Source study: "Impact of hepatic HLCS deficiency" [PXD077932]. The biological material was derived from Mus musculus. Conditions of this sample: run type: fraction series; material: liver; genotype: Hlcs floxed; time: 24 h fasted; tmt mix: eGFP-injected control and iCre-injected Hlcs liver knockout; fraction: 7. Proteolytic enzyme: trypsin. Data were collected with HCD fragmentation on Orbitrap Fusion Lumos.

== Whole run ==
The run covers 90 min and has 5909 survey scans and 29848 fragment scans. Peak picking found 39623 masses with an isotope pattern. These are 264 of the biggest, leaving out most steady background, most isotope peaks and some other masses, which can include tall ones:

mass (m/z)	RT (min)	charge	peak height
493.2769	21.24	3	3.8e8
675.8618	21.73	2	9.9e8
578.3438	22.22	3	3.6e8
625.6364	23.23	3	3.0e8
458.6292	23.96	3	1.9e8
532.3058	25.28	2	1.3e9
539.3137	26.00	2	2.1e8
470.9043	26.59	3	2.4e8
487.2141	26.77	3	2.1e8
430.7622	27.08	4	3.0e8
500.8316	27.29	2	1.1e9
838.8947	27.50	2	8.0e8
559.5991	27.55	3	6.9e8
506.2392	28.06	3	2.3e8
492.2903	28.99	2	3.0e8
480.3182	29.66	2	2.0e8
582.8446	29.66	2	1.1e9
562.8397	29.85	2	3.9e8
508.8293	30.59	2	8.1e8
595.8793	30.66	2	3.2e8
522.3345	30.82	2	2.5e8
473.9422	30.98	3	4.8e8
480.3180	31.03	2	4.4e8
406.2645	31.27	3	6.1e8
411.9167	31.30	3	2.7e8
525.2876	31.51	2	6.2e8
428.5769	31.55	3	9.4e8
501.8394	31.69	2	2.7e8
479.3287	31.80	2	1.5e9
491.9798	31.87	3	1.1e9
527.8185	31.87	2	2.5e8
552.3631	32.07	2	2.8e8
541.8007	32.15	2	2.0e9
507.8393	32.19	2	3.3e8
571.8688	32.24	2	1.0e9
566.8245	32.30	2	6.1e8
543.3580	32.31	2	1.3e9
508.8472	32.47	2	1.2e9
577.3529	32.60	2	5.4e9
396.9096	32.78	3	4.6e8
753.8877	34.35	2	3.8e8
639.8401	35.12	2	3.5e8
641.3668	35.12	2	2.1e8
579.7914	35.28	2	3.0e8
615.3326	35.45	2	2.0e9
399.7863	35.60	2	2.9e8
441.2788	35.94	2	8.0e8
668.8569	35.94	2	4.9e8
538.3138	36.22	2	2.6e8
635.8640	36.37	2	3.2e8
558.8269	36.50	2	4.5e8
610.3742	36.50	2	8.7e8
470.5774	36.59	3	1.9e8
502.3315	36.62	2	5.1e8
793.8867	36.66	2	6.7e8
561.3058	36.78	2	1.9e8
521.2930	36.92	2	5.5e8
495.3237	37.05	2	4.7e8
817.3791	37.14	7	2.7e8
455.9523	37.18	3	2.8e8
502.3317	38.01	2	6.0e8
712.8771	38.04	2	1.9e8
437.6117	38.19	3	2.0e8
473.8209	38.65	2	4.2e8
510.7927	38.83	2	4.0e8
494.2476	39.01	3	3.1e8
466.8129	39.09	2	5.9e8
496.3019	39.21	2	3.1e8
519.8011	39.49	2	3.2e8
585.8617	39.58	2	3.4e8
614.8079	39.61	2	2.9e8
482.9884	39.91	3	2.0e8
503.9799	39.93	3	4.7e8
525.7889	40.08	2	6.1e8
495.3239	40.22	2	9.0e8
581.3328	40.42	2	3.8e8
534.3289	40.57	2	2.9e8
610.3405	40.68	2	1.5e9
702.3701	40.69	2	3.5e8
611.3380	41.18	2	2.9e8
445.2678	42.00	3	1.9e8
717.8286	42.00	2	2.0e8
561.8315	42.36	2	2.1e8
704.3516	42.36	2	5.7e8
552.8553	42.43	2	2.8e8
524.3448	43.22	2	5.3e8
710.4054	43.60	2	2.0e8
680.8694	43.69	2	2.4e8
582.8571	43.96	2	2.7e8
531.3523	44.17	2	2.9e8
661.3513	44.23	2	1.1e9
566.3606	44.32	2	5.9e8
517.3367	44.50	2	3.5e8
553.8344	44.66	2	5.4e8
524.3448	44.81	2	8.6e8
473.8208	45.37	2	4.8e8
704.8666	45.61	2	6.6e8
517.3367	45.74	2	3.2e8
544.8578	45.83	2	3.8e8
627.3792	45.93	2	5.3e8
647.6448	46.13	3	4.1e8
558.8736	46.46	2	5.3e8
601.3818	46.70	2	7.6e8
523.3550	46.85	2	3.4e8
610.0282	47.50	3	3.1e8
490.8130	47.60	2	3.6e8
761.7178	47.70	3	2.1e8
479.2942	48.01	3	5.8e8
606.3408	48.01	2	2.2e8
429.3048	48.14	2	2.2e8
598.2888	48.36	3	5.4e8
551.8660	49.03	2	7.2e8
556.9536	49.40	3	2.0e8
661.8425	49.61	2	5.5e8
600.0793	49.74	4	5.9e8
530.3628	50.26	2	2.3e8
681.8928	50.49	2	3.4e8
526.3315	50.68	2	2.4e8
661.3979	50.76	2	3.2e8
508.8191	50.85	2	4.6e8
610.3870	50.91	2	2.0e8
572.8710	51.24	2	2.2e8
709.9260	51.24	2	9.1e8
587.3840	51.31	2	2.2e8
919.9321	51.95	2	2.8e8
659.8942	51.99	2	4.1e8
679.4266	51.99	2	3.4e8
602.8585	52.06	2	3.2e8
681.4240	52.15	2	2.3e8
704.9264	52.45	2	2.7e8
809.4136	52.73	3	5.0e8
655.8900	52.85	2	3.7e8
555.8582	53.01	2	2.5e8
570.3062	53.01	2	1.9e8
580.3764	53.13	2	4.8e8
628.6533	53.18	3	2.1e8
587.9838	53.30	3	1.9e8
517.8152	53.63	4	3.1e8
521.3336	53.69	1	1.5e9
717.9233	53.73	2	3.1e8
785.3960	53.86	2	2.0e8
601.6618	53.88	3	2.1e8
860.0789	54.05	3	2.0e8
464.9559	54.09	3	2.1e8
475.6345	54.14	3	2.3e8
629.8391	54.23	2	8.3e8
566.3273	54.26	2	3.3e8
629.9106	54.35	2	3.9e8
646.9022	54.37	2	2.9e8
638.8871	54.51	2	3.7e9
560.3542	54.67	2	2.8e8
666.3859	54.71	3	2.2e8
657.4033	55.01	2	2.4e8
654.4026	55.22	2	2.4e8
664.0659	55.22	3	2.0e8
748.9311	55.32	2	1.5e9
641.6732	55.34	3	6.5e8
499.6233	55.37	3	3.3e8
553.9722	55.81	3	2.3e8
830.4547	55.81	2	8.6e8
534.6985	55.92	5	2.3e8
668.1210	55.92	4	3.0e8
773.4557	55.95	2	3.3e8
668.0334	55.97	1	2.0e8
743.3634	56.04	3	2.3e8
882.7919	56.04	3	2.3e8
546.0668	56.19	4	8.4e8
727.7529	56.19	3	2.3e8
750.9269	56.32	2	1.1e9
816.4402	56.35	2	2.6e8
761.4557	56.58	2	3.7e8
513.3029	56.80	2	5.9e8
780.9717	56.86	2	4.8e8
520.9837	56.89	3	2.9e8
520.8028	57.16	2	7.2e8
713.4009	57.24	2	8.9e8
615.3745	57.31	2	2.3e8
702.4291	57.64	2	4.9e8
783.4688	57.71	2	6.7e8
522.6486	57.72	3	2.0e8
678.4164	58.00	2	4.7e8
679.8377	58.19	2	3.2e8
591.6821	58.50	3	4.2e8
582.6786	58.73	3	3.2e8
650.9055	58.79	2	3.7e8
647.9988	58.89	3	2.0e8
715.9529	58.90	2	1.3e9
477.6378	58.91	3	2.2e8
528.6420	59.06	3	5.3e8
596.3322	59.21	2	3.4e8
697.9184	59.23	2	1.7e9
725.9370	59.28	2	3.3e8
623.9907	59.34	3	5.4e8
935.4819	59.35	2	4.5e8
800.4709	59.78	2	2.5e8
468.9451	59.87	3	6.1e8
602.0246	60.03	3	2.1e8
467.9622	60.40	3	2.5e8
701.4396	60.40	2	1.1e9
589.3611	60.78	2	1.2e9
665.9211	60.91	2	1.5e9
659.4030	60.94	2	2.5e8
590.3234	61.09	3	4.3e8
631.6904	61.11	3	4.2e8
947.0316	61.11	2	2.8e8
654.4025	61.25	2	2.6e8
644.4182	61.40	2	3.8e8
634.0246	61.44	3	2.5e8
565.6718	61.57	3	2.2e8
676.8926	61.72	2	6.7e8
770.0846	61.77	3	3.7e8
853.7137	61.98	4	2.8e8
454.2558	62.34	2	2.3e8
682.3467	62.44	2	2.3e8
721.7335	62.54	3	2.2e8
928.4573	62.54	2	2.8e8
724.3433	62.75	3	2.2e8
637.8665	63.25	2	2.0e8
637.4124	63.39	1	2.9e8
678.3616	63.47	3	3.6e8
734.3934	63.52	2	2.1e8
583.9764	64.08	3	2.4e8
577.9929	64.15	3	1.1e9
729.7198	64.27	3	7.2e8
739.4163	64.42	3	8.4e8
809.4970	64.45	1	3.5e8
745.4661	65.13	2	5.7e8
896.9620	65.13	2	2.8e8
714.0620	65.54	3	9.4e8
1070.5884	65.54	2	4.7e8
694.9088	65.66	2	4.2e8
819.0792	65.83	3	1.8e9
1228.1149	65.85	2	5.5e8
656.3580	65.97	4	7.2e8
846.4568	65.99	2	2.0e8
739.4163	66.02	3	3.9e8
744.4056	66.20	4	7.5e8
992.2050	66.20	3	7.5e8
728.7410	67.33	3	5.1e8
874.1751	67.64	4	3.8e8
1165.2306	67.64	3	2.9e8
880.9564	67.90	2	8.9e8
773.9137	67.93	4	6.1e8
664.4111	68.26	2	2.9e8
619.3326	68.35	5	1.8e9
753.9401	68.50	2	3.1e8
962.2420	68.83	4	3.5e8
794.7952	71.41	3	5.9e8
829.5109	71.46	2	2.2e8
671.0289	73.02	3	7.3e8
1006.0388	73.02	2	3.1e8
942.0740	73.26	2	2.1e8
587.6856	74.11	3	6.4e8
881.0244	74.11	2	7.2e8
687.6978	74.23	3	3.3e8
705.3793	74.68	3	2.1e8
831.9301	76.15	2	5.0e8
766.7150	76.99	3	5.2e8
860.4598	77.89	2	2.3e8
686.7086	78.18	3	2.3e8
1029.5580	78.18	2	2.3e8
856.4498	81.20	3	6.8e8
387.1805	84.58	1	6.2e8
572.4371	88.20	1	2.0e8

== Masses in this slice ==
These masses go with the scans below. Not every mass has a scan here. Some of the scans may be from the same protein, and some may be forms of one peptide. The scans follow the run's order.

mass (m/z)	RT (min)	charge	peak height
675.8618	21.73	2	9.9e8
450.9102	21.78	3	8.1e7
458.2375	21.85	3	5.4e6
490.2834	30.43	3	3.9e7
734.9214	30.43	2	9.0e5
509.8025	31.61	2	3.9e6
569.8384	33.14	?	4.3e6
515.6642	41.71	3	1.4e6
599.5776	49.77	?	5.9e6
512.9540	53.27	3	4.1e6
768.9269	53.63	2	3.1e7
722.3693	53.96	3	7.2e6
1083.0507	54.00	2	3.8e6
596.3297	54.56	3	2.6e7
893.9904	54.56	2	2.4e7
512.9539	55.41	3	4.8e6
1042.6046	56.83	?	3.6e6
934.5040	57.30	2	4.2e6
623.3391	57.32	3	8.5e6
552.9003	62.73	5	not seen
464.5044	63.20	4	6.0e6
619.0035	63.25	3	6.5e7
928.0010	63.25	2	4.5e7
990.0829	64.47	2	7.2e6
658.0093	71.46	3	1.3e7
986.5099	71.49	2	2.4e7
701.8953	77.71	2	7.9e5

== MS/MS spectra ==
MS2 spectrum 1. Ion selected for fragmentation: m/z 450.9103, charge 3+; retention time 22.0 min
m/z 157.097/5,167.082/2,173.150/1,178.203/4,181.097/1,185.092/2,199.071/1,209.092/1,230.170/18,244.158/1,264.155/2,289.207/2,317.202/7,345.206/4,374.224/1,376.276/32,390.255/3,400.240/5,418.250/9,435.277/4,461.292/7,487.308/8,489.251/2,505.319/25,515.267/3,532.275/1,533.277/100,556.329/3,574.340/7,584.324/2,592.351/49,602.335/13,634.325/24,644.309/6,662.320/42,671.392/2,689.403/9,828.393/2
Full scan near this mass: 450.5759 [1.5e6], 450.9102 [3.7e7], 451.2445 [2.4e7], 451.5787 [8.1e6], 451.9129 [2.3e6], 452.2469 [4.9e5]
Peaks accounted for: 376.276: y1 +K(tmt), 505.319: y2 +E, 592.351: y3 +S, 689.403: y4 +P, 345.206: y4^2, 317.202: b1 +(tmt)-S, 418.250: b2 +T, 533.277: b3 +D, 662.320: b4 +E, 487.308: y2-H2O, 244.158: y2-H2O^2, 574.340: y3-H2O, 671.392: y4-H2O, 400.240: b2-H2O, 515.267: b3-H2O, 644.309: b4-H2O, 828.393: b6-H2O, 289.207: a1, 390.255: a2, 634.325: a4, 157.097: PS-CO internal, 167.082: PS-H2O internal, 185.092: PS internal, 230.170: tag ion
Match: (tmt)-STDEPSEK(tmt)
Match confidence: 99%
Other candidates: -
Protein: Fructose-1,6-bisphosphatase 1 (Fbp1, Q9QXD6)

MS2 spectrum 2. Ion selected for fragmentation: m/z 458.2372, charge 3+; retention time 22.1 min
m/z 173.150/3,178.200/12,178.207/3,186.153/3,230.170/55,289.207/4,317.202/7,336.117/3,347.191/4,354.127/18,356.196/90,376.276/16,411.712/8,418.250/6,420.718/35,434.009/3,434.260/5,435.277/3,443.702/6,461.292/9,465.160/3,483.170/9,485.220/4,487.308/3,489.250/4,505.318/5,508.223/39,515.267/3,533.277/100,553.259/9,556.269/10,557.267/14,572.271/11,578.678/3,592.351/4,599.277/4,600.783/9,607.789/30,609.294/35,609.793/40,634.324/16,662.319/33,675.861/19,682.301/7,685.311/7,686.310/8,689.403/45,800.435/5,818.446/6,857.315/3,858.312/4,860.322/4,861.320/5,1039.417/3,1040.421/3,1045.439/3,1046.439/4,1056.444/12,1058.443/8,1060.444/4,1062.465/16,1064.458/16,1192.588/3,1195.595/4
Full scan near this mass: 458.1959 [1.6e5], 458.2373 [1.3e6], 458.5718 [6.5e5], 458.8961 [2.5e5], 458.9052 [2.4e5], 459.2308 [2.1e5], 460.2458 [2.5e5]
Peaks accounted for: nothing assigned
Match: no peptide assigned

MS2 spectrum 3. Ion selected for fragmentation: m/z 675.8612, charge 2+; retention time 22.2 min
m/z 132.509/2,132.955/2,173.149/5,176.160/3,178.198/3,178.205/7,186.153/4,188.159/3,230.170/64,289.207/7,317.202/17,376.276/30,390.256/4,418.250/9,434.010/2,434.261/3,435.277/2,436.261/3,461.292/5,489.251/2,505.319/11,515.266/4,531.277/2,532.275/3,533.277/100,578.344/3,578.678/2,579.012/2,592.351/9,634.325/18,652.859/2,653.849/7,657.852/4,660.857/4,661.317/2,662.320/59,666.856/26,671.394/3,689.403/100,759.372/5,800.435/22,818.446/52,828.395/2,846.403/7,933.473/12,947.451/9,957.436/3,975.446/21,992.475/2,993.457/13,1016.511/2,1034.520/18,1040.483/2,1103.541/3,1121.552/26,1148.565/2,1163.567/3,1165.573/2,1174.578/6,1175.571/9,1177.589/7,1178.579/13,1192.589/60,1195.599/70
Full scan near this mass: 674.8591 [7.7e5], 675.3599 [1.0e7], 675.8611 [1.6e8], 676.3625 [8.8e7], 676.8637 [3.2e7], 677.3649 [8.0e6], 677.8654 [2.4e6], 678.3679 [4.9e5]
Same neutral mass as scan 1, in a different charge state and at about the same time. The peaks in common include scan 1's b1, b2, b3, b4, y1, y2, y3 and y4.
Peaks accounted for: 376.276: y1 +K(tmt), 505.319: y2 +E, 592.351: y3 +S, 689.403: y4 +P, 818.446: y5 +E, 933.473: y6 +D, 1034.520: y7 +T, 317.202: b1 +(tmt)-S, 418.250: b2 +T, 533.277: b3 +D, 662.320: b4 +E, 759.372: b5 +P, 846.403: b6 +S, 975.446: b7 +E, 671.394: y4-H2O, 800.435: y5-H2O, 1016.511: y7-H2O, 515.266: b3-H2O, 828.395: b6-H2O, 957.436: b7-H2O, 289.207: a1, 390.256: a2, 634.325: a4, 947.451: a7, 666.856: precursor-H2O^2, 230.170: tag ion
Match: (tmt)-STDEPSEK(tmt)
Match confidence: 99%
Other candidates: -
Protein: Fructose-1,6-bisphosphatase 1 (Fbp1, Q9QXD6)

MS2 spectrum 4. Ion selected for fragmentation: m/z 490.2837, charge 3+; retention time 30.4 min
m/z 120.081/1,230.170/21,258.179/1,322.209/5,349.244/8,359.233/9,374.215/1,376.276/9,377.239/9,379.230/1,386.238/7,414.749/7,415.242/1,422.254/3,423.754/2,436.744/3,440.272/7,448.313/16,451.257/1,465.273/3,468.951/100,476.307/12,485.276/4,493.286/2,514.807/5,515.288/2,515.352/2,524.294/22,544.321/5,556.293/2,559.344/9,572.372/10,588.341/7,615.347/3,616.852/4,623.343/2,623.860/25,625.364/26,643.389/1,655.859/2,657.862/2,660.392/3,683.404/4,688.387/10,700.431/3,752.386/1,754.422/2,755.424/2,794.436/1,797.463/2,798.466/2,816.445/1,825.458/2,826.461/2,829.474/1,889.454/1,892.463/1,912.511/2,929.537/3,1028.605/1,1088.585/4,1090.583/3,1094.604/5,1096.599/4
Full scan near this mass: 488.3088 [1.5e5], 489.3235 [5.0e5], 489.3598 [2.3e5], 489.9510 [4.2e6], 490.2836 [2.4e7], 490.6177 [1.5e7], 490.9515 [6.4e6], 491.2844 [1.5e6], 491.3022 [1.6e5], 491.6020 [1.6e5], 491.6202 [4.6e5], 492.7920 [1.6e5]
Peaks accounted for: 376.276: y1 +K(tmt), 359.233: y4^2 +QGR, 423.754: y5^2 +E, 377.239: b1 +(tmt)-F, 476.307: b2 +V, 623.343: b3 +M(ox), 752.386: b4 +E, 515.352: y2-NH3, 258.179: y2-NH3^2, 572.372: y3-NH3, 700.431: y4-NH3, 829.474: y5-NH3, 414.749: y5-H2O^2, 415.242: y5-NH3^2, 929.537: y6-CH4SO, 1028.605: y7-CH4SO, 559.344: b3-CH4SO, 688.387: b4-CH4SO, 816.445: b5-CH4SO, 349.244: a1, 448.313: a2, 468.951: precursor-CH4SO^3, 120.081: immonium F, 230.170: tag ion
Match: (tmt)-FVM(ox)EQGRK(tmt)
Match confidence: 99%
Other candidates: -
Protein: Fructose-1,6-bisphosphatase 1 (Fbp1, Q9QXD6)

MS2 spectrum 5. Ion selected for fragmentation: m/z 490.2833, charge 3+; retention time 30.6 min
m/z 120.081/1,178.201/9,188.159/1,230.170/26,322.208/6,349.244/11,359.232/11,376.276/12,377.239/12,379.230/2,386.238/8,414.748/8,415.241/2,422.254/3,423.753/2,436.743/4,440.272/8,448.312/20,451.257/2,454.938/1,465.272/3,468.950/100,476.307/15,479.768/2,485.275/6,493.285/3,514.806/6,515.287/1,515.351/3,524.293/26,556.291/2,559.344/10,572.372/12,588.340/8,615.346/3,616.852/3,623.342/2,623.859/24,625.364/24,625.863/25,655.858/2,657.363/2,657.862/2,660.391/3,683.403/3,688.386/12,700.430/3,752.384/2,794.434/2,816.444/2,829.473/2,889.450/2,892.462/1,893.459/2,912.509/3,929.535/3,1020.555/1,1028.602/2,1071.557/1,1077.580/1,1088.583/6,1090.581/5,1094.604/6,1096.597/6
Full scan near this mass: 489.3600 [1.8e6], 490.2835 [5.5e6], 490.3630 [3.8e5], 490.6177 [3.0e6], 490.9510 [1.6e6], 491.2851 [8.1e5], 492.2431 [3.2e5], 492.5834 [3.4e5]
Same precursor as scan 4 and at about the same time. The peaks in common include that scan's b1, b2, b3, b4, y1, y4^2 and y5^2.
Peaks accounted for: 376.276: y1 +K(tmt), 359.232: y4^2 +QGR, 423.753: y5^2 +E, 377.239: b1 +(tmt)-F, 476.307: b2 +V, 623.342: b3 +M(ox), 752.384: b4 +E, 515.351: y2-NH3, 572.372: y3-NH3, 700.430: y4-NH3, 829.473: y5-NH3, 414.748: y5-H2O^2, 415.241: y5-NH3^2, 929.535: y6-CH4SO, 1028.602: y7-CH4SO, 559.344: b3-CH4SO, 688.386: b4-CH4SO, 816.444: b5-CH4SO, 349.244: a1, 448.312: a2, 468.950: precursor-CH4SO^3, 120.081: immonium F, 230.170: tag ion
Match: (tmt)-FVM(ox)EQGRK(tmt)
Match confidence: 99%
Other candidates: -
Protein: Fructose-1,6-bisphosphatase 1 (Fbp1, Q9QXD6)

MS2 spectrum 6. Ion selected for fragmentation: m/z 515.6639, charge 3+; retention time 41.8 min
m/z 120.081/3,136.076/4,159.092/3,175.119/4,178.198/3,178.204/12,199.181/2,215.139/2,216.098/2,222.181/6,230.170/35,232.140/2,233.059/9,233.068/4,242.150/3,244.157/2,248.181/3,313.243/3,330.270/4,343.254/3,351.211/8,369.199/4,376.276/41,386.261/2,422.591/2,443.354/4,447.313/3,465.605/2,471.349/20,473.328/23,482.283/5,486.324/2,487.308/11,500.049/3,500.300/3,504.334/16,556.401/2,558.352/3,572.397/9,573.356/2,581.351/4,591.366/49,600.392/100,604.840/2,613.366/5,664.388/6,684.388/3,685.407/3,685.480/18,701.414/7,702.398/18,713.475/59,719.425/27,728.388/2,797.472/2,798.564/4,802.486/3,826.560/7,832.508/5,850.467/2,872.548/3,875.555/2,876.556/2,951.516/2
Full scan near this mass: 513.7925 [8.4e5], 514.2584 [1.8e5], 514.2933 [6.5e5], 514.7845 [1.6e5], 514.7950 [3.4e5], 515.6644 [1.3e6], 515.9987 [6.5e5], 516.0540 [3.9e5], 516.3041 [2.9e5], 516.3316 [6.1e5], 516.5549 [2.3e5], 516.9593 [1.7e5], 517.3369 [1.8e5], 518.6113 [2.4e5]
Peaks accounted for: 376.276: y1 +K(tmt), 504.334: y2 +Q, 591.366: y3 +S, 719.425: y4 +Q, 832.508: y5 +I, 471.349: b2 +K(tmt)L, 600.392: b3 +E, 713.475: b4 +I, 826.560: b5 +I, 486.324: y2-H2O, 487.308: y2-NH3, 244.157: y2-NH3^2, 573.356: y3-H2O, 701.414: y4-H2O, 702.398: y4-NH3, 351.211: y4-H2O^2, 330.270: a1, 443.354: a2, 572.397: a3, 685.480: a4, 798.564: a5, 216.098: QS internal, 242.150: IQ internal, 230.170: tag ion
Match: K(tmt)LEIIQSQK(tmt)
Match confidence: 95%
Other candidates: -
Protein: Tyrosine-protein phosphatase non-receptor type 6 (Ptpn6, P29351)

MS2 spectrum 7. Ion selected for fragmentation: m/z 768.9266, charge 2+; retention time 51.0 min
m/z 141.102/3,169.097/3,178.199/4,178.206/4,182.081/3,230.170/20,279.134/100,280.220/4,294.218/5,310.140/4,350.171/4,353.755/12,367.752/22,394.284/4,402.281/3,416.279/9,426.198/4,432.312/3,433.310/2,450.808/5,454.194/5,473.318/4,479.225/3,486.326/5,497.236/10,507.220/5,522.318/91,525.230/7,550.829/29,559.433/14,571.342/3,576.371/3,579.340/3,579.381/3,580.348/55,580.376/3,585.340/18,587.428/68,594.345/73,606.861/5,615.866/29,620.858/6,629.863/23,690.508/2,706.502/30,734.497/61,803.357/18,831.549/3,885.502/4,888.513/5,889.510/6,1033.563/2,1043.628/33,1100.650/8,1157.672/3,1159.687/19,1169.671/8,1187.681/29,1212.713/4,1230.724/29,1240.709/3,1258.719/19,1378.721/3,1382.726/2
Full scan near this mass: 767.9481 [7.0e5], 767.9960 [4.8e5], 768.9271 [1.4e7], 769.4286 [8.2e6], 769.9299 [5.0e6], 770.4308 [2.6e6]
Peaks accounted for: 182.081: y1 +Y, 279.134: y2 +P, 350.171: y3 +A, 803.357: y8, 587.428: b1 +(tmt)-K(tmt), 734.497: b2 +F, 831.549: b3 +P, 1043.628: b5 +PD, 522.318: b5^2, 1100.650: b6 +G, 550.829: b6^2, 1187.681: b7 +S, 594.345: b7^2, 1258.719: b8 +A, 629.863: b8^2, 1169.671: b7-H2O, 585.340: b7-H2O^2, 1240.709: b8-H2O, 620.858: b8-H2O^2, 559.433: a1, 706.502: a2, 1159.687: a7, 1230.724: a8, 141.102: AP-CO internal, 169.097: AP internal, 310.140: PPD internal, 454.194: PPDGS internal, 525.230: PPDGSA internal, 230.170: tag ion
Match: (tmt)-K(tmt)FPPDGSAPY
Match confidence: 99%
Other candidates: -
Protein: Fructose-1,6-bisphosphatase 1 (Fbp1, Q9QXD6)

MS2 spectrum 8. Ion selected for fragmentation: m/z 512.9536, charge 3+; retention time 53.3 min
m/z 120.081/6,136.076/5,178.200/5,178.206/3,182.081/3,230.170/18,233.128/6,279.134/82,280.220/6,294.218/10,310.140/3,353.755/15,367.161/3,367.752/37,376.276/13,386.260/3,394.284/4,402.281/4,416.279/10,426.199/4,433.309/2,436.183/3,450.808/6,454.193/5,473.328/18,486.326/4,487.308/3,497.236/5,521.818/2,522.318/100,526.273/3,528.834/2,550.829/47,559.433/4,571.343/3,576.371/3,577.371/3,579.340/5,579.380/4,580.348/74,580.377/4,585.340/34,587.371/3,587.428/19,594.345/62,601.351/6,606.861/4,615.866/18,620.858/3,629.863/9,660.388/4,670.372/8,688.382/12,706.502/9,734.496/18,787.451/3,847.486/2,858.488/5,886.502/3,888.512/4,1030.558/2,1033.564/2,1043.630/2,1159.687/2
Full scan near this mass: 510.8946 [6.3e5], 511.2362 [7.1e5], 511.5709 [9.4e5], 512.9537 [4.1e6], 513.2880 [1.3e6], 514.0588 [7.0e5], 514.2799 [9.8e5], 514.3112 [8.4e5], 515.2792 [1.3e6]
Same neutral mass as scan 7, at another charge, but 2 min later. Shared peaks include scan 7's b2, b5, b5^2, b6^2, b7^2, b8^2, y1 and y2.
Peaks accounted for: 182.081: y1 +Y, 279.134: y2 +P, 587.428: b1 +(tmt)-K(tmt), 294.218: b1^2, 734.496: b2 +F, 367.752: b2^2, 416.279: b3^2 +P, 1043.630: b5 +PD, 522.318: b5^2, 550.829: b6^2 +G, 594.345: b7^2 +S, 629.863: b8^2 +A, 585.340: b7-H2O^2, 620.858: b8-H2O^2, 559.433: a1, 706.502: a2, 310.140: PPD internal, 367.161: PPDG internal, 454.193: PPDGS internal, 120.081: immonium F, 136.076: immonium Y, 230.170: tag ion
Match: (tmt)-K(tmt)FPPDGSAPY
Match confidence: 99%
Other candidates: -
Protein: Fructose-1,6-bisphosphatase 1 (Fbp1, Q9QXD6)

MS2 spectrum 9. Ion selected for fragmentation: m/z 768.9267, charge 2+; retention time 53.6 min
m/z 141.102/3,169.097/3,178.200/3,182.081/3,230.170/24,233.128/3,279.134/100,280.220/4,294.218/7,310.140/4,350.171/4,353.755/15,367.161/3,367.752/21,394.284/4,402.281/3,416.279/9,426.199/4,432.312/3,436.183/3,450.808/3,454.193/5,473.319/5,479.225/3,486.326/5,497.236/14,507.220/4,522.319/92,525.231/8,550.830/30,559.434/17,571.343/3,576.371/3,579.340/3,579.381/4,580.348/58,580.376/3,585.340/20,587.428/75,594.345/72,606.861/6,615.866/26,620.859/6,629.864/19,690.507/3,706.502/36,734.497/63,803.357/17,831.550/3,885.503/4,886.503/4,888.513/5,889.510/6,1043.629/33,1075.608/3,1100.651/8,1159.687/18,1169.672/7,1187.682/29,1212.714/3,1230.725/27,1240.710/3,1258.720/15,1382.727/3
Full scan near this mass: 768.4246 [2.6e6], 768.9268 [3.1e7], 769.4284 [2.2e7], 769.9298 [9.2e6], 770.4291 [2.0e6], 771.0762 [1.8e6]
Same neutral mass as scan 8, in a different charge state and at about the same time. The peaks in common include scan 8's b2, b5, b5^2, b6^2, b7^2, b8^2, y1 and y2.
Peaks accounted for: 182.081: y1 +Y, 279.134: y2 +P, 350.171: y3 +A, 803.357: y8, 587.428: b1 +(tmt)-K(tmt), 734.497: b2 +F, 831.550: b3 +P, 1043.629: b5 +PD, 522.319: b5^2, 1100.651: b6 +G, 550.830: b6^2, 1187.682: b7 +S, 594.345: b7^2, 1258.720: b8 +A, 629.864: b8^2, 1169.672: b7-H2O, 585.340: b7-H2O^2, 1240.710: b8-H2O, 620.859: b8-H2O^2, 559.434: a1, 706.502: a2, 1159.687: a7, 1230.725: a8, 141.102: AP-CO internal, 169.097: AP internal, 310.140: PPD internal, 367.161: PPDG internal, 454.193: PPDGS internal, 525.231: PPDGSA internal, 230.170: tag ion
Match: (tmt)-K(tmt)FPPDGSAPY
Match confidence: 99%
Other candidates: -
Protein: Fructose-1,6-bisphosphatase 1 (Fbp1, Q9QXD6)

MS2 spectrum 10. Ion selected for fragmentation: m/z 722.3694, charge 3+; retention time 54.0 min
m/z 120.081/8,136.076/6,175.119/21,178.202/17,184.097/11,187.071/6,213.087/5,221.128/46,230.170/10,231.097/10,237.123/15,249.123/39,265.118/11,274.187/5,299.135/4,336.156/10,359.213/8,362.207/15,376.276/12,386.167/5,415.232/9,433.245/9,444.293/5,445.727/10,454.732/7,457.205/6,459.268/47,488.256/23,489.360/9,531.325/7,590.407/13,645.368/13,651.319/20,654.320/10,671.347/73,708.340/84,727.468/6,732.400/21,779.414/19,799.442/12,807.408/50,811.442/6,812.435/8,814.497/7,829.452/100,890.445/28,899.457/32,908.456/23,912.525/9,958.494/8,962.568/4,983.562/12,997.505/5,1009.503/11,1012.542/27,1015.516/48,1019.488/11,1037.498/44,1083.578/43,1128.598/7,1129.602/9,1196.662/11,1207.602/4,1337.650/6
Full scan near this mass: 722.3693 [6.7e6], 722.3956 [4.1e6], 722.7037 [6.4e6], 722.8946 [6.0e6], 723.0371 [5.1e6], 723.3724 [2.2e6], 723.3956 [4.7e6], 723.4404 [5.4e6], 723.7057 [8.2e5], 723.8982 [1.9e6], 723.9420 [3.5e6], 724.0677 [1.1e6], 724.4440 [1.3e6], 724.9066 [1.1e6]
Peaks accounted for: 175.119: y1 +R, 274.187: y2 +V, 444.293: y4 +AV, 531.325: y5 +S, 645.368: y6 +N, 732.400: y7 +S, 829.452: y8 +P, 415.232: y8^2, 958.494: y9 +E, 1015.516: y10 +G, 1128.598: y11 +L, 359.213: b1 +(tmt)-E, 488.256: b2 +E, 651.319: b3 +Y, 708.340: b4 +G, 807.408: b5 +V, 908.456: b6 +T, 1037.498: b7 +E, 1207.602: b9 +LG, 811.442: y8-H2O, 997.505: y10-H2O, 890.445: b6-H2O, 1019.488: b7-H2O, 779.414: a5, 1009.503: a7, 187.071: GE internal, 213.087: TE-H2O internal, 231.097: TE internal, 299.135: PSN internal, 386.167: PSNS internal, 457.205: PSNSA internal, 136.076: immonium Y, 230.170: tag ion, 1129.602: y11 iso1
Match: (tmt)-EEYGVTELGEPSNSAVVR
Match confidence: 99%
Other candidates: -
Protein: Interferon-induced transmembrane protein 2 (Ifitm2, Q99J93)

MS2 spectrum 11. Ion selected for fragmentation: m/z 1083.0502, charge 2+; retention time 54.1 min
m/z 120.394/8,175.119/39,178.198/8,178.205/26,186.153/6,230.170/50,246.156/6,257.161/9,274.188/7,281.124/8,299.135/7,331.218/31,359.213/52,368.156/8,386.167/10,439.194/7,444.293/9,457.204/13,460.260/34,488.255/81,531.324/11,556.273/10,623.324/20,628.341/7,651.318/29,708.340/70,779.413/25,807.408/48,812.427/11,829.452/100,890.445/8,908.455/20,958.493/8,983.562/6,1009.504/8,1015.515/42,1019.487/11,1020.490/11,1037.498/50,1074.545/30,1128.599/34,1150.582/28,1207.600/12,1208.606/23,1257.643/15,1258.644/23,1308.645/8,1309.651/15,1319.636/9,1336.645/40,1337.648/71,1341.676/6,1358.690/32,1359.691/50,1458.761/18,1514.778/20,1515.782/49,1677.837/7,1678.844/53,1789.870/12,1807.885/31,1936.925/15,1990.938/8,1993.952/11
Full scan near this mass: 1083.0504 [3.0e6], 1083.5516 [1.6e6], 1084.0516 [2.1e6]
Same neutral mass as scan 10, in a different charge state and at about the same time. Recurring here: scan 10's y1, y2, y4, y5, y8, y9, y10 and y11.
Peaks accounted for: 175.119: y1 +R, 274.188: y2 +V, 444.293: y4 +AV, 531.324: y5 +S, 829.452: y8 +PSN, 958.493: y9 +E, 1015.515: y10 +G, 1128.599: y11 +L, 1257.643: y12 +E, 1358.690: y13 +T, 1514.778: y15 +GV, 1677.837: y16 +Y, 359.213: b1 +(tmt)-E, 488.255: b2 +E, 651.318: b3 +Y, 708.340: b4 +G, 807.408: b5 +V, 908.455: b6 +T, 1037.498: b7 +E, 1150.582: b8 +L, 1207.600: b9 +G, 1336.645: b10 +E, 257.161: y2-NH3, 628.341: y6-NH3, 812.427: y8-NH3, 1789.870: y17-NH3, 890.445: b6-H2O, 1019.487: b7-H2O, 331.218: a1, 460.260: a2, 623.324: a3, 779.413: a5, 1009.504: a7, 1308.645: a10, 1074.545: precursor-NH3^2, 281.124: PSN-H2O internal, 299.135: PSN internal, 386.167: PSNS internal, 457.204: PSNSA internal, 556.273: PSNSAV internal, 230.170: tag ion, 1020.490: b7-H2O iso1, 1258.644: y12 iso1, 1359.691: y13 iso1
Match: (tmt)-EEYGVTELGEPSNSAVVR
Match confidence: 99%
Other candidates: -
Protein: Interferon-induced transmembrane protein 2 (Ifitm2, Q99J93)

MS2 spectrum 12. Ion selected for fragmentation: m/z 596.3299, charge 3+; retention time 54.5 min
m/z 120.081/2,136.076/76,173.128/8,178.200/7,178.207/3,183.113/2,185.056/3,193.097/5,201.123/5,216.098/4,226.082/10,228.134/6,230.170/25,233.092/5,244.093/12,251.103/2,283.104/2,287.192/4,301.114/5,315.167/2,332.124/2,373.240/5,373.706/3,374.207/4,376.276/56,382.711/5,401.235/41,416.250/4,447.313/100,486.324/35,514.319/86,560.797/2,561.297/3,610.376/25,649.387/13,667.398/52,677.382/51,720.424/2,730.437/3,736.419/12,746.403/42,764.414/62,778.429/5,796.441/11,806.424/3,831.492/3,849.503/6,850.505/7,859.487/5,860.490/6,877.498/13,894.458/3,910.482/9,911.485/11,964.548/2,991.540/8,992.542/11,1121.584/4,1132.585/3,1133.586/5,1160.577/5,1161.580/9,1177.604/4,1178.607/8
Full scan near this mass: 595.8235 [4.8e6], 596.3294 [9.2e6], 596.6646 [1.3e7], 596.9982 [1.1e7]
Peaks accounted for: 376.276: y1 +K(tmt), 447.313: y2 +A, 610.376: y3 +Y, 667.398: y4 +G, 796.441: y5 +E, 910.482: y6 +N, 287.192: b1 +(tmt)-G, 401.235: b2 +N, 514.319: b3 +I, 677.382: b4 +Y, 764.414: b5 +S, 877.498: b6 +L, 991.540: b7 +N, 1177.604: b9 +EG, 649.387: y4-H2O, 778.429: y5-H2O, 746.403: b5-H2O, 859.487: b6-H2O, 1160.577: b9-NH3, 373.240: a2, 486.324: a3, 736.419: a5, 849.503: a6, 173.128: SL-CO internal, 183.113: SL-H2O internal, 201.123: SL internal, 216.098: NE-CO internal, 226.082: NE-H2O internal, 228.134: NI internal, 233.092: YS-H2O internal, 244.093: NE internal, 251.103: YS internal, 283.104: NEG-H2O internal, 301.114: NEG internal, 315.167: SLN internal, 136.076: immonium Y, 230.170: tag ion
Match: (tmt)-GNIYSLNEGYAK(tmt)
Match confidence: 99%
Other candidates: -
Protein: Fructose-1,6-bisphosphatase 1 (Fbp1, Q9QXD6)

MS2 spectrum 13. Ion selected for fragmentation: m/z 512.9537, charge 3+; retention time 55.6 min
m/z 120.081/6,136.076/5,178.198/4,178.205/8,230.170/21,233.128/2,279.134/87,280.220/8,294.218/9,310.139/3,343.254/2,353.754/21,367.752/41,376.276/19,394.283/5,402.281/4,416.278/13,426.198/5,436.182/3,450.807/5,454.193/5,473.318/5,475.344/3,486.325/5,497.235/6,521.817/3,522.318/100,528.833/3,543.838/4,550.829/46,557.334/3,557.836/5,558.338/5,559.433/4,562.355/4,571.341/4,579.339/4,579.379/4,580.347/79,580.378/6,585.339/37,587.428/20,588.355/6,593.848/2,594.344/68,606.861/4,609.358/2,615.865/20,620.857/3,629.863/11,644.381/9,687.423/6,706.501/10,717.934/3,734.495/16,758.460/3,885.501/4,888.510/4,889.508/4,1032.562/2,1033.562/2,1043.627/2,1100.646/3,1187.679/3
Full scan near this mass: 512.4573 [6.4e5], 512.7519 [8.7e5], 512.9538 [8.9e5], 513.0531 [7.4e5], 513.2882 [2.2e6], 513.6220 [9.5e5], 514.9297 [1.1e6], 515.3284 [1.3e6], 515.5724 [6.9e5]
The same precursor as scan 8, but 2 min later. Recurring here: that scan's b2^2, b3^2, b5, b5^2, b6^2, b7^2, b8^2 and y2.
Peaks accounted for: 279.134: y2 +PY, 587.428: b1 +(tmt)-K(tmt), 294.218: b1^2, 734.495: b2 +F, 367.752: b2^2, 416.278: b3^2 +P, 1043.627: b5 +PD, 522.318: b5^2, 1100.646: b6 +G, 550.829: b6^2, 1187.679: b7 +S, 594.344: b7^2, 629.863: b8^2 +A, 585.339: b7-H2O^2, 620.857: b8-H2O^2, 559.433: a1, 706.501: a2, 310.139: PPD internal, 454.193: PPDGS internal, 120.081: immonium F, 136.076: immonium Y, 230.170: tag ion
Match: (tmt)-K(tmt)FPPDGSAPY
Match confidence: 99%
Other candidates: -
Protein: Fructose-1,6-bisphosphatase 1 (Fbp1, Q9QXD6)

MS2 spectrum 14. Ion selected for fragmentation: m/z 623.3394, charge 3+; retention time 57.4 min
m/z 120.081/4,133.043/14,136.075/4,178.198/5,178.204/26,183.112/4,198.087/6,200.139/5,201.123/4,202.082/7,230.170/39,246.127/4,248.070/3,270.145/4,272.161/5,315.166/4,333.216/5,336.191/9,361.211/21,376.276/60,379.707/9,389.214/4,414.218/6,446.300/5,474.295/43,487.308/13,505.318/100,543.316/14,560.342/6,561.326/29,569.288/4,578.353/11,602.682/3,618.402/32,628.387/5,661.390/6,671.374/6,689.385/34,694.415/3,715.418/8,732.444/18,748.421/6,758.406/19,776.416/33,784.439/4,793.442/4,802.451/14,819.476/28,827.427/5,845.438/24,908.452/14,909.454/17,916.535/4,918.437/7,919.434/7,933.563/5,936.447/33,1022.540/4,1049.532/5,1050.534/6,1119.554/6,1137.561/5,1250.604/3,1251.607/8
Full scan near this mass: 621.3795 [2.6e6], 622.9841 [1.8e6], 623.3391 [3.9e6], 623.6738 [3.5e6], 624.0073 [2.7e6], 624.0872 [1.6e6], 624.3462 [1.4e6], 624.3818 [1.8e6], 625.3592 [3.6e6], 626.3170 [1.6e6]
Peaks accounted for: 376.276: y1 +K(tmt), 505.318: y2 +E, 618.402: y3 +I, 732.444: y4 +N, 819.476: y5 +S, 361.211: b1 +(tmt)-M, 474.295: b2 +I, 561.326: b3 +S, 689.385: b4 +Q, 776.416: b5 +S, 936.447: b6 +C(cam), 1049.532: b7 +L, 1250.604: b9 +SN, 487.308: y2-H2O, 715.418: y4-NH3, 802.451: y5-NH3, 543.316: b3-H2O, 671.374: b4-H2O, 758.406: b5-H2O, 918.437: b6-H2O, 333.216: a1, 446.300: a2, 661.390: a4, 748.421: a5, 908.452: a6, 183.112: IS-H2O internal, 201.123: IS internal, 202.082: SN internal, 248.070: SC(cam) internal, 315.166: LSN internal, 133.043: immonium C(cam), 230.170: tag ion, 919.434: b6-H2O iso1, 1050.534: b7 iso1
Match: (tmt)-MISQSC(cam)LSNIEK(tmt)
Match confidence: 99%
Other candidates: -
Protein: Sulfotransferase 2A8 (Sult2a8, Q8BGL3)

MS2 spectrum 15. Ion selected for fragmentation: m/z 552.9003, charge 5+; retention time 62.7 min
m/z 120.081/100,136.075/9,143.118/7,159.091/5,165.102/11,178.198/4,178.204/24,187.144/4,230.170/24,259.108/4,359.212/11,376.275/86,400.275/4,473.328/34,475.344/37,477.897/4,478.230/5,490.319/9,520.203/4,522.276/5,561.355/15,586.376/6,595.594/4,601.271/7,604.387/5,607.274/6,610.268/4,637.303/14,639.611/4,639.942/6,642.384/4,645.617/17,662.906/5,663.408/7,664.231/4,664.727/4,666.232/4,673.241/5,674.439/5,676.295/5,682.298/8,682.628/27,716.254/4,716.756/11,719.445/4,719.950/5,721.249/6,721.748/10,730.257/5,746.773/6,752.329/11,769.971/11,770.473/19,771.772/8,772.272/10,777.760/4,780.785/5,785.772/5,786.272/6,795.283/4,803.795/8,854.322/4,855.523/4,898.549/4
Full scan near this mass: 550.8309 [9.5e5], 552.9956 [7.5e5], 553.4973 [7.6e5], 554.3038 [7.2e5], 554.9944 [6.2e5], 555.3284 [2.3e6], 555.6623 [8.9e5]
Peaks accounted for: 376.275: y1 +K(tmt), 490.319: y2 +N, 561.355: y3 +A, 674.439: y4 +L, 662.906: y9^2, 719.445: y10^2 +I, 769.971: y11^2 +T, 359.212: b1 +(tmt)-E, 522.276: b2 +Y, 637.303: b3 +D, 752.329: b4 +D, 120.081: immonium F, 136.075: immonium Y, 230.170: tag ion, 663.408: y9^2 iso1, 719.950: y10^2 iso1, 770.473: y11^2 iso1
Match: (tmt)-EYDDNGEGITIFRPLHLANK(tmt)
Match confidence: 99%
Other candidates: -
Protein: Protein disulfide-isomerase A3 (Pdia3, P27773)

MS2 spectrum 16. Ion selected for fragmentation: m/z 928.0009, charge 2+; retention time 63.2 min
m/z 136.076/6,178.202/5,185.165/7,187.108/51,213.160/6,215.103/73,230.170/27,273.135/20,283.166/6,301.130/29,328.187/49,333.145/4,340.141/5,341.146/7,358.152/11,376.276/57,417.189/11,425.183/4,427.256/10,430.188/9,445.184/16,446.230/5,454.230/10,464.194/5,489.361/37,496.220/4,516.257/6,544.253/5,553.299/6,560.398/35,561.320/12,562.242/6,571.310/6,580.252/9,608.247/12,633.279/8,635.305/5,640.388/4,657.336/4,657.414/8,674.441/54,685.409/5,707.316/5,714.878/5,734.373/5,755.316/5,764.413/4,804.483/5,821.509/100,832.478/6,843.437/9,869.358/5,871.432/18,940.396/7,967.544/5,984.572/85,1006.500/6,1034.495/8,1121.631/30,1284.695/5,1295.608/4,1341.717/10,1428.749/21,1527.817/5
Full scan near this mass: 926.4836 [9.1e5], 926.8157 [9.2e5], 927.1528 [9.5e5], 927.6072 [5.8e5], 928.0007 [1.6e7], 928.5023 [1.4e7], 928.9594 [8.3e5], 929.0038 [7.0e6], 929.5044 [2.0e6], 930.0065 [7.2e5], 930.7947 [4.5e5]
Peaks accounted for: 376.276: y1 +K(tmt), 489.361: y2 +L, 560.398: y3 +A, 674.441: y4 +N, 821.509: y5 +F, 984.572: y6 +Y, 1121.631: y7 +H, 561.320: y7^2, 1284.695: y8 +Y, 1341.717: y9 +G, 1428.749: y10 +S, 714.878: y10^2, 1527.817: y11 +V, 764.413: y11^2, 215.103: b2 +DV, 328.187: b3 +L, 427.256: b4 +V, 571.310: b6 +SG, 734.373: b7 +Y, 871.432: b8 +H, 1034.495: b9 +Y, 1295.608: b11 +FN, 657.414: y4-NH3, 804.483: y5-NH3, 967.544: y6-NH3, 553.299: b6-H2O, 187.108: a2, 843.437: a8, 1006.500: a9, 185.165: VL-CO internal, 213.160: VL internal, 273.135: YH-CO internal, 301.130: YH internal, 358.152: GYH internal, 425.183: YFN internal, 445.184: SGYH internal, 464.194: YHY internal, 496.220: YFNA internal, 562.242: HYFN internal, 136.076: immonium Y, 230.170: tag ion
Match: DVLVSGYHYFNALK(tmt)
Match confidence: 99%
Other candidates: -
Protein: Sulfotransferase 2A8 (Sult2a8, Q8BGL3)

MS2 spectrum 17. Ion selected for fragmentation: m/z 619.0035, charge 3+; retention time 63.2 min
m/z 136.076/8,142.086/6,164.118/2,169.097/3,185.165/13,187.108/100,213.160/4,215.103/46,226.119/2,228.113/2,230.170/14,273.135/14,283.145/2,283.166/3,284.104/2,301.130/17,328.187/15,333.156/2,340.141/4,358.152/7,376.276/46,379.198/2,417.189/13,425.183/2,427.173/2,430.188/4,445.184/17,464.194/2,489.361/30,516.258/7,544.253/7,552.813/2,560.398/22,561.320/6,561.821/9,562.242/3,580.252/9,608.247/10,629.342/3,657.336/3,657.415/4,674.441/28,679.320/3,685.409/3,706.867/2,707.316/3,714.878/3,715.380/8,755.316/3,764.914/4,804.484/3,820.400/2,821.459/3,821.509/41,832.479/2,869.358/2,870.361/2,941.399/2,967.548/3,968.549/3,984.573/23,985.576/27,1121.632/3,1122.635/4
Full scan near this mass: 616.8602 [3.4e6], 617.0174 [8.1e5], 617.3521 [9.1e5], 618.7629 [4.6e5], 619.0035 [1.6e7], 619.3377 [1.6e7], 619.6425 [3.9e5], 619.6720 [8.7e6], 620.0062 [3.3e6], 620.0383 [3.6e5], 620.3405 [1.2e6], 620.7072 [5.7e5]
The same neutral mass as scan 16, in a different charge state and at about the same time. Recurring here: that scan's y2, y3, y4, y5, y6, y7, y7^2 and y10^2.
Peaks accounted for: 376.276: y1 +K(tmt), 489.361: y2 +L, 560.398: y3 +A, 674.441: y4 +N, 821.509: y5 +F, 984.573: y6 +Y, 1121.632: y7 +H, 561.320: y7^2, 714.878: y10^2 +SGY, 215.103: b2 +DV, 328.187: b3 +L, 657.415: y4-NH3, 804.484: y5-NH3, 967.548: y6-NH3, 187.108: a2, 185.165: VL-CO internal, 213.160: VL internal, 273.135: YH-CO internal, 301.130: YH internal, 333.156: FNA internal, 358.152: GYH internal, 425.183: YFN internal, 445.184: SGYH internal, 464.194: YHY internal, 562.242: HYFN internal, 136.076: immonium Y, 230.170: tag ion, 968.549: y6-NH3 iso1, 985.576: y6 iso1
Match: DVLVSGYHYFNALK(tmt)
Match confidence: 99%
Other candidates: -
Protein: Sulfotransferase 2A8 (Sult2a8, Q8BGL3)

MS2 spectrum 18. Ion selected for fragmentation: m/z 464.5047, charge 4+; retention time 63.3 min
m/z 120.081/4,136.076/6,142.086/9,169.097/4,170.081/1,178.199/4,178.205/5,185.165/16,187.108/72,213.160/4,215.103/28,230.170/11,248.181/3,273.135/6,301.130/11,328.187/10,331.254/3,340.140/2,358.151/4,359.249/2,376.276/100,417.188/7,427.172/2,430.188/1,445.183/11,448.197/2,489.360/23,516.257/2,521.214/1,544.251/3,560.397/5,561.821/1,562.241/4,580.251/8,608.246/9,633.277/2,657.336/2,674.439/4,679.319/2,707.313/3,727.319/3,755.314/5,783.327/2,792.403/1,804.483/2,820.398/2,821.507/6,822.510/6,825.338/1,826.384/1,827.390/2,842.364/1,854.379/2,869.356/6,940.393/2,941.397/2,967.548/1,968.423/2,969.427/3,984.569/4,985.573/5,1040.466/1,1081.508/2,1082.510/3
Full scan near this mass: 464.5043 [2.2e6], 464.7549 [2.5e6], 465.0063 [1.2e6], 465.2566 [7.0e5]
Same neutral mass as scan 17, at another charge and at about the same time. Shared peaks include scan 17's b2, b3, y1, y2, y3, y4, y5 and y6.
Peaks accounted for: 376.276: y1 +K(tmt), 489.360: y2 +L, 560.397: y3 +A, 674.439: y4 +N, 821.507: y5 +F, 984.569: y6 +Y, 215.103: b2 +DV, 328.187: b3 +L, 359.249: y1-NH3, 804.483: y5-NH3, 967.548: y6-NH3, 187.108: a2, 185.165: VL-CO internal, 213.160: VL internal, 273.135: YH-CO internal, 301.130: YH internal, 358.151: GYH internal, 445.183: SGYH internal, 448.197: HYF internal, 521.214: GYHY internal, 562.241: HYFN internal, 120.081: immonium F, 136.076: immonium Y, 230.170: tag ion, 822.510: y5 iso1
Match: DVLVSGYHYFNALK(tmt)
Match confidence: 99%
Other candidates: -
Protein: Sulfotransferase 2A8 (Sult2a8, Q8BGL3)

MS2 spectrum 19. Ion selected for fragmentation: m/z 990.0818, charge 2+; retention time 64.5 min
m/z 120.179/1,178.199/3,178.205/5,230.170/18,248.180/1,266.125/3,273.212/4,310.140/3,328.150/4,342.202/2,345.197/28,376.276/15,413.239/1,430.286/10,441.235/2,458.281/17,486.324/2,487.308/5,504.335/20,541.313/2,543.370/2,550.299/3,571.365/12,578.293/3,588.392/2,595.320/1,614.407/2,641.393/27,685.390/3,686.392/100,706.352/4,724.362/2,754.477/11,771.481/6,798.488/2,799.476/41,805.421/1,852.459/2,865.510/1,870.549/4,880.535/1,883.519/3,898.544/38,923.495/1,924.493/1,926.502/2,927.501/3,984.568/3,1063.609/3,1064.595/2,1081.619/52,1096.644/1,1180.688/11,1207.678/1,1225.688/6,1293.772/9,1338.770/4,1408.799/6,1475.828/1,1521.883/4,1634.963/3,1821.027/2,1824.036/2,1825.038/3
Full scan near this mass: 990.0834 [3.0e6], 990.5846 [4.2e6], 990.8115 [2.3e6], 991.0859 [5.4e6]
Peaks accounted for: 376.276: y1 +K(tmt), 504.335: y2 +Q, 641.393: y3 +H, 754.477: y4 +I, 883.519: y5 +E, 984.568: y6 +T, 1081.619: y7 +P, 541.313: y7^2, 1180.688: y8 +V, 1293.772: y9 +I, 1408.799: y10 +D, 1521.883: y11 +L, 1634.963: y12 +I, 345.197: b1 +(tmt)-D, 458.281: b2 +I, 571.365: b3 +L, 686.392: b4 +D, 799.476: b5 +I, 898.544: b6 +V, 1096.644: b8 +PT, 1225.688: b9 +E, 1338.770: b10 +I, 1475.828: b11 +H, 486.324: y2-H2O, 487.308: y2-NH3, 865.510: y5-H2O, 1063.609: y7-H2O, 1064.595: y7-NH3, 880.535: b6-H2O, 1207.678: b9-H2O, 430.286: a2, 543.370: a3, 771.481: a5, 870.549: a6, 266.125: HQ internal, 310.140: PTE-H2O internal, 328.150: PTE internal, 342.202: ILD internal, 441.235: PTEI internal, 578.293: PTEIH internal, 706.352: PTEIHQ internal, 230.170: tag ion
Match: (tmt)-DILDIVPTEIHQK(tmt)
Match confidence: 99%
Other candidates: -
Protein: Fructose-1,6-bisphosphatase 1 (Fbp1, Q9QXD6)

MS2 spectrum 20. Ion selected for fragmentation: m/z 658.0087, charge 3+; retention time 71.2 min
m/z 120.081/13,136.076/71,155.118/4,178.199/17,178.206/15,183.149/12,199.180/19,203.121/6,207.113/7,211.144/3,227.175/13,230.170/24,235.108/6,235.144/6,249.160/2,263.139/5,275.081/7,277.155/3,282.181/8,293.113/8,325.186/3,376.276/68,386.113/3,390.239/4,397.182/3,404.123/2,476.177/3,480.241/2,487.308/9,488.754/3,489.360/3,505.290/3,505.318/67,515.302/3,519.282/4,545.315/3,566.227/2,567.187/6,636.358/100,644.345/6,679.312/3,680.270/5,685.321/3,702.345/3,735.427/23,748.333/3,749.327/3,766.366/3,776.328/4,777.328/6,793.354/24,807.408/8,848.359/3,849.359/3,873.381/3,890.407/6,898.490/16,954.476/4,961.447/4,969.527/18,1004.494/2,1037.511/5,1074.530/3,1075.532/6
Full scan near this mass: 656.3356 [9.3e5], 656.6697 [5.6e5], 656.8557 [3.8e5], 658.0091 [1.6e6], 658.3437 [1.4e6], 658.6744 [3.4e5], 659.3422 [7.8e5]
Peaks accounted for: 376.276: y1 +K(tmt), 505.318: y2 +E, 636.358: y3 +M, 735.427: y4 +V, 898.490: y5 +Y, 969.527: y6 +A, 227.175: b2 +LL, 390.239: b3 +Y, 519.282: b4 +E, 679.312: b5 +C(cam), 793.354: b6 +N, 890.407: b7 +P, 1074.530: b9 +IA, 487.308: y2-H2O, 776.328: b6-NH3, 873.381: b7-NH3, 199.180: a2, 183.149: PI-CO internal, 207.113: AY-CO internal, 211.144: PI internal, 235.108: AY internal, 235.144: YV-CO internal, 249.160: LY-CO internal, 263.139: YV internal, 275.081: C(cam)N internal, 277.155: LY internal, 282.181: PIA internal, 293.113: YE internal, 325.186: NPI internal, 386.113: EC(cam)N-H2O internal, 404.123: EC(cam)N internal, 566.227: LYEC(cam) internal, 567.187: YEC(cam)N internal, 136.076: immonium Y, 230.170: tag ion
Match: LLYEC(cam)NPIAYVMEK(tmt)
Match confidence: 99%
Other candidates: -
Protein: Fructose-1,6-bisphosphatase 1 (Fbp1, Q9QXD6)

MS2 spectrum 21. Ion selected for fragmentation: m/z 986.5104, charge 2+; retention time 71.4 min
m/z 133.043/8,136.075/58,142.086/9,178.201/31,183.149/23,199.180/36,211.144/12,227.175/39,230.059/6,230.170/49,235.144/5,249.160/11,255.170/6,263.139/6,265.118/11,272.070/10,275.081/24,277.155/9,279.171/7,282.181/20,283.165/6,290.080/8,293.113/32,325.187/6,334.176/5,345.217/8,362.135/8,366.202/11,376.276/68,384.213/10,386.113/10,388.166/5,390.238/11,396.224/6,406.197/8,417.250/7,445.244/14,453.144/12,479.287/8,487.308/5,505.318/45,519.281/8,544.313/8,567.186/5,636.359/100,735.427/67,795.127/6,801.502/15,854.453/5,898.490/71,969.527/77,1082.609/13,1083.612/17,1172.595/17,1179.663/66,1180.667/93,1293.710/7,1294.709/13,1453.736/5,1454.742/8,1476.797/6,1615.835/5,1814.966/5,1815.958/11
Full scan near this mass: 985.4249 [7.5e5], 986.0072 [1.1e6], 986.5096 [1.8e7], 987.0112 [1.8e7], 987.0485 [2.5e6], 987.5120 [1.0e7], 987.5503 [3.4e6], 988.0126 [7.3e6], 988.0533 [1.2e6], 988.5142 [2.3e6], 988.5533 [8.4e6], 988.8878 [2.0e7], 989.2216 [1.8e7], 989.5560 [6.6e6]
The same neutral mass as scan 20, in a different charge state and at about the same time. Recurring here: that scan's b3, b4, y1, y2, y3, y4, y5 and y6.
Peaks accounted for: 376.276: y1 +K(tmt), 505.318: y2 +E, 636.359: y3 +M, 735.427: y4 +V, 898.490: y5 +Y, 969.527: y6 +A, 1082.609: y7 +I, 1179.663: y8 +P, 1293.710: y9 +N, 1453.736: y10 +C(cam), 227.175: b2 +LL, 390.238: b3 +Y, 519.281: b4 +E, 487.308: y2-H2O, 199.180: a2, 183.149: PI-CO internal, 211.144: PI internal, 235.144: YV-CO internal, 249.160: LY-CO internal, 263.139: YV internal, 265.118: YE-CO internal, 272.070: EC(cam)-H2O internal, 275.081: C(cam)N internal, 277.155: LY internal, 282.181: PIA internal, 290.080: EC(cam) internal, 293.113: YE internal, 325.187: NPI internal, 334.176: AYV internal, 396.224: NPIA internal, 406.197: LYE internal, 445.244: PIAY internal, 453.144: YEC(cam) internal, 544.313: PIAYV internal, 567.186: YEC(cam)N internal, 133.043: immonium C(cam), 136.075: immonium Y, 230.170: tag ion, 1083.612: y7 iso1, 1180.667: y8 iso1, 1454.742: y10 iso1
Match: LLYEC(cam)NPIAYVMEK(tmt)
Match confidence: 99%
Other candidates: -
Protein: Fructose-1,6-bisphosphatase 1 (Fbp1, Q9QXD6)

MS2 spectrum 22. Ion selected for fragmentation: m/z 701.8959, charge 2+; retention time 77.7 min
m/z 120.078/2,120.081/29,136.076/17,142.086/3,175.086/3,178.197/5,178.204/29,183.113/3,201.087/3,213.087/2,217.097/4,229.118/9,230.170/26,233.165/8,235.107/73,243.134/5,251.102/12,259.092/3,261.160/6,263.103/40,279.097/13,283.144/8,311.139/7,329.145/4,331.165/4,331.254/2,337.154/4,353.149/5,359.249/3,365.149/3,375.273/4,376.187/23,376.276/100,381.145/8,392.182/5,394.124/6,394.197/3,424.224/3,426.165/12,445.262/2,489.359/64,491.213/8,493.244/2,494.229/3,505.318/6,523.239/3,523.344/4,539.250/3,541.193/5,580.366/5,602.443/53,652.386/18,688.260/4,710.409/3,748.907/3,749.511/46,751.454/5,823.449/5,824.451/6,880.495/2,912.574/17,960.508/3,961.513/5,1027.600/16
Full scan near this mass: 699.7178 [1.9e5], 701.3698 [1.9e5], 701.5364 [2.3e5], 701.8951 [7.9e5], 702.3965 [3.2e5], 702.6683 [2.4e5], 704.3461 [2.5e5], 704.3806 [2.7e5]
Peaks accounted for: 376.276: y1 +K(tmt), 489.359: y2 +I, 602.443: y3 +L, 749.511: y4 +F, 912.574: y5 +Y, 1027.600: y6 +D, 263.103: b2 +DF, 376.187: b3 +I, 491.213: b4 +D, 359.249: y1-NH3, 235.107: a2, 229.118: ID internal, 233.165: FI-CO internal, 251.102: DY-CO internal, 261.160: FI internal, 279.097: DY internal, 283.144: YF-CO internal, 311.139: YF internal, 392.182: IDY internal, 424.224: YFL internal, 426.165: DYF internal, 539.250: FIDY internal, 120.081: immonium F, 136.076: immonium Y, 230.170: tag ion
Match: DFIDYFLIK(tmt)
Match confidence: 99%
Other candidates: -
Protein: Cytochrome P450 2C54 (Cyp2c54, Q6XVG2) (or a close relative)

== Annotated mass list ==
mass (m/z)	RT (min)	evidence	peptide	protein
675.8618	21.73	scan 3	(tmt)-STDEPSEK(tmt)	Fbp1
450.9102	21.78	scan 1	(tmt)-STDEPSEK(tmt)	Fbp1
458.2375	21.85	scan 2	no label	-
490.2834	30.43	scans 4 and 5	(tmt)-FVM(ox)EQGRK(tmt)	Fbp1
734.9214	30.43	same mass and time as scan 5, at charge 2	(tmt)-FVM(ox)EQGRK(tmt)	Fbp1
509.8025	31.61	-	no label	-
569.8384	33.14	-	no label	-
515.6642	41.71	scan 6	K(tmt)LEIIQSQK(tmt)	Ptpn6
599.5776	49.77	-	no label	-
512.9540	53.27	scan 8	(tmt)-K(tmt)FPPDGSAPY	Fbp1
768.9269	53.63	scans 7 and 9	(tmt)-K(tmt)FPPDGSAPY	Fbp1
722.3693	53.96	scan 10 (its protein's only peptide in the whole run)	(tmt)-EEYGVTELGEPSNSAVVR	Ifitm2 (rests on one peptide)
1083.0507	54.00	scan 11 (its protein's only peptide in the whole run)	(tmt)-EEYGVTELGEPSNSAVVR	Ifitm2 (rests on one peptide)
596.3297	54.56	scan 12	(tmt)-GNIYSLNEGYAK(tmt)	Fbp1
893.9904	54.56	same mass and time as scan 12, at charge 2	(tmt)-GNIYSLNEGYAK(tmt)	Fbp1
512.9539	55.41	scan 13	(tmt)-K(tmt)FPPDGSAPY	Fbp1
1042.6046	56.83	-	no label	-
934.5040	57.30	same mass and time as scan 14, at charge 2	(tmt)-MISQSC(cam)LSNIEK(tmt)	Sult2a8
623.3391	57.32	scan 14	(tmt)-MISQSC(cam)LSNIEK(tmt)	Sult2a8
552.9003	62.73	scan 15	(tmt)-EYDDNGEGITIFRPLHLANK(tmt)	Pdia3
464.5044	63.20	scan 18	DVLVSGYHYFNALK(tmt)	Sult2a8
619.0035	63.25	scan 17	DVLVSGYHYFNALK(tmt)	Sult2a8
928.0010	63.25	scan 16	DVLVSGYHYFNALK(tmt)	Sult2a8
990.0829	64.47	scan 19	(tmt)-DILDIVPTEIHQK(tmt)	Fbp1
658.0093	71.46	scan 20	LLYEC(cam)NPIAYVMEK(tmt)	Fbp1
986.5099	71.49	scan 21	LLYEC(cam)NPIAYVMEK(tmt)	Fbp1
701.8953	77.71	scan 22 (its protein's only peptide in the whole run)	DFIDYFLIK(tmt)	Cyp2c54 (or a close relative) (rests on one peptide)

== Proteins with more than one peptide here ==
- Scans 1, 3, 4, 5, 7, 8, 9, 12, 13, 19, 20 and 21: 6 peptides of Fructose-1,6-bisphosphatase 1 (Fbp1, Q9QXD6). These scans cover residues 17-24, 144-151, 207-218, 232-241, 278-291 and 302-314 of its 338 residues.
- Scans 14, 16, 17 and 18: 2 peptides of Sulfotransferase 2A8 (Sult2a8, Q8BGL3). These scans cover residues 125-138 and 227-238 of its 282 residues.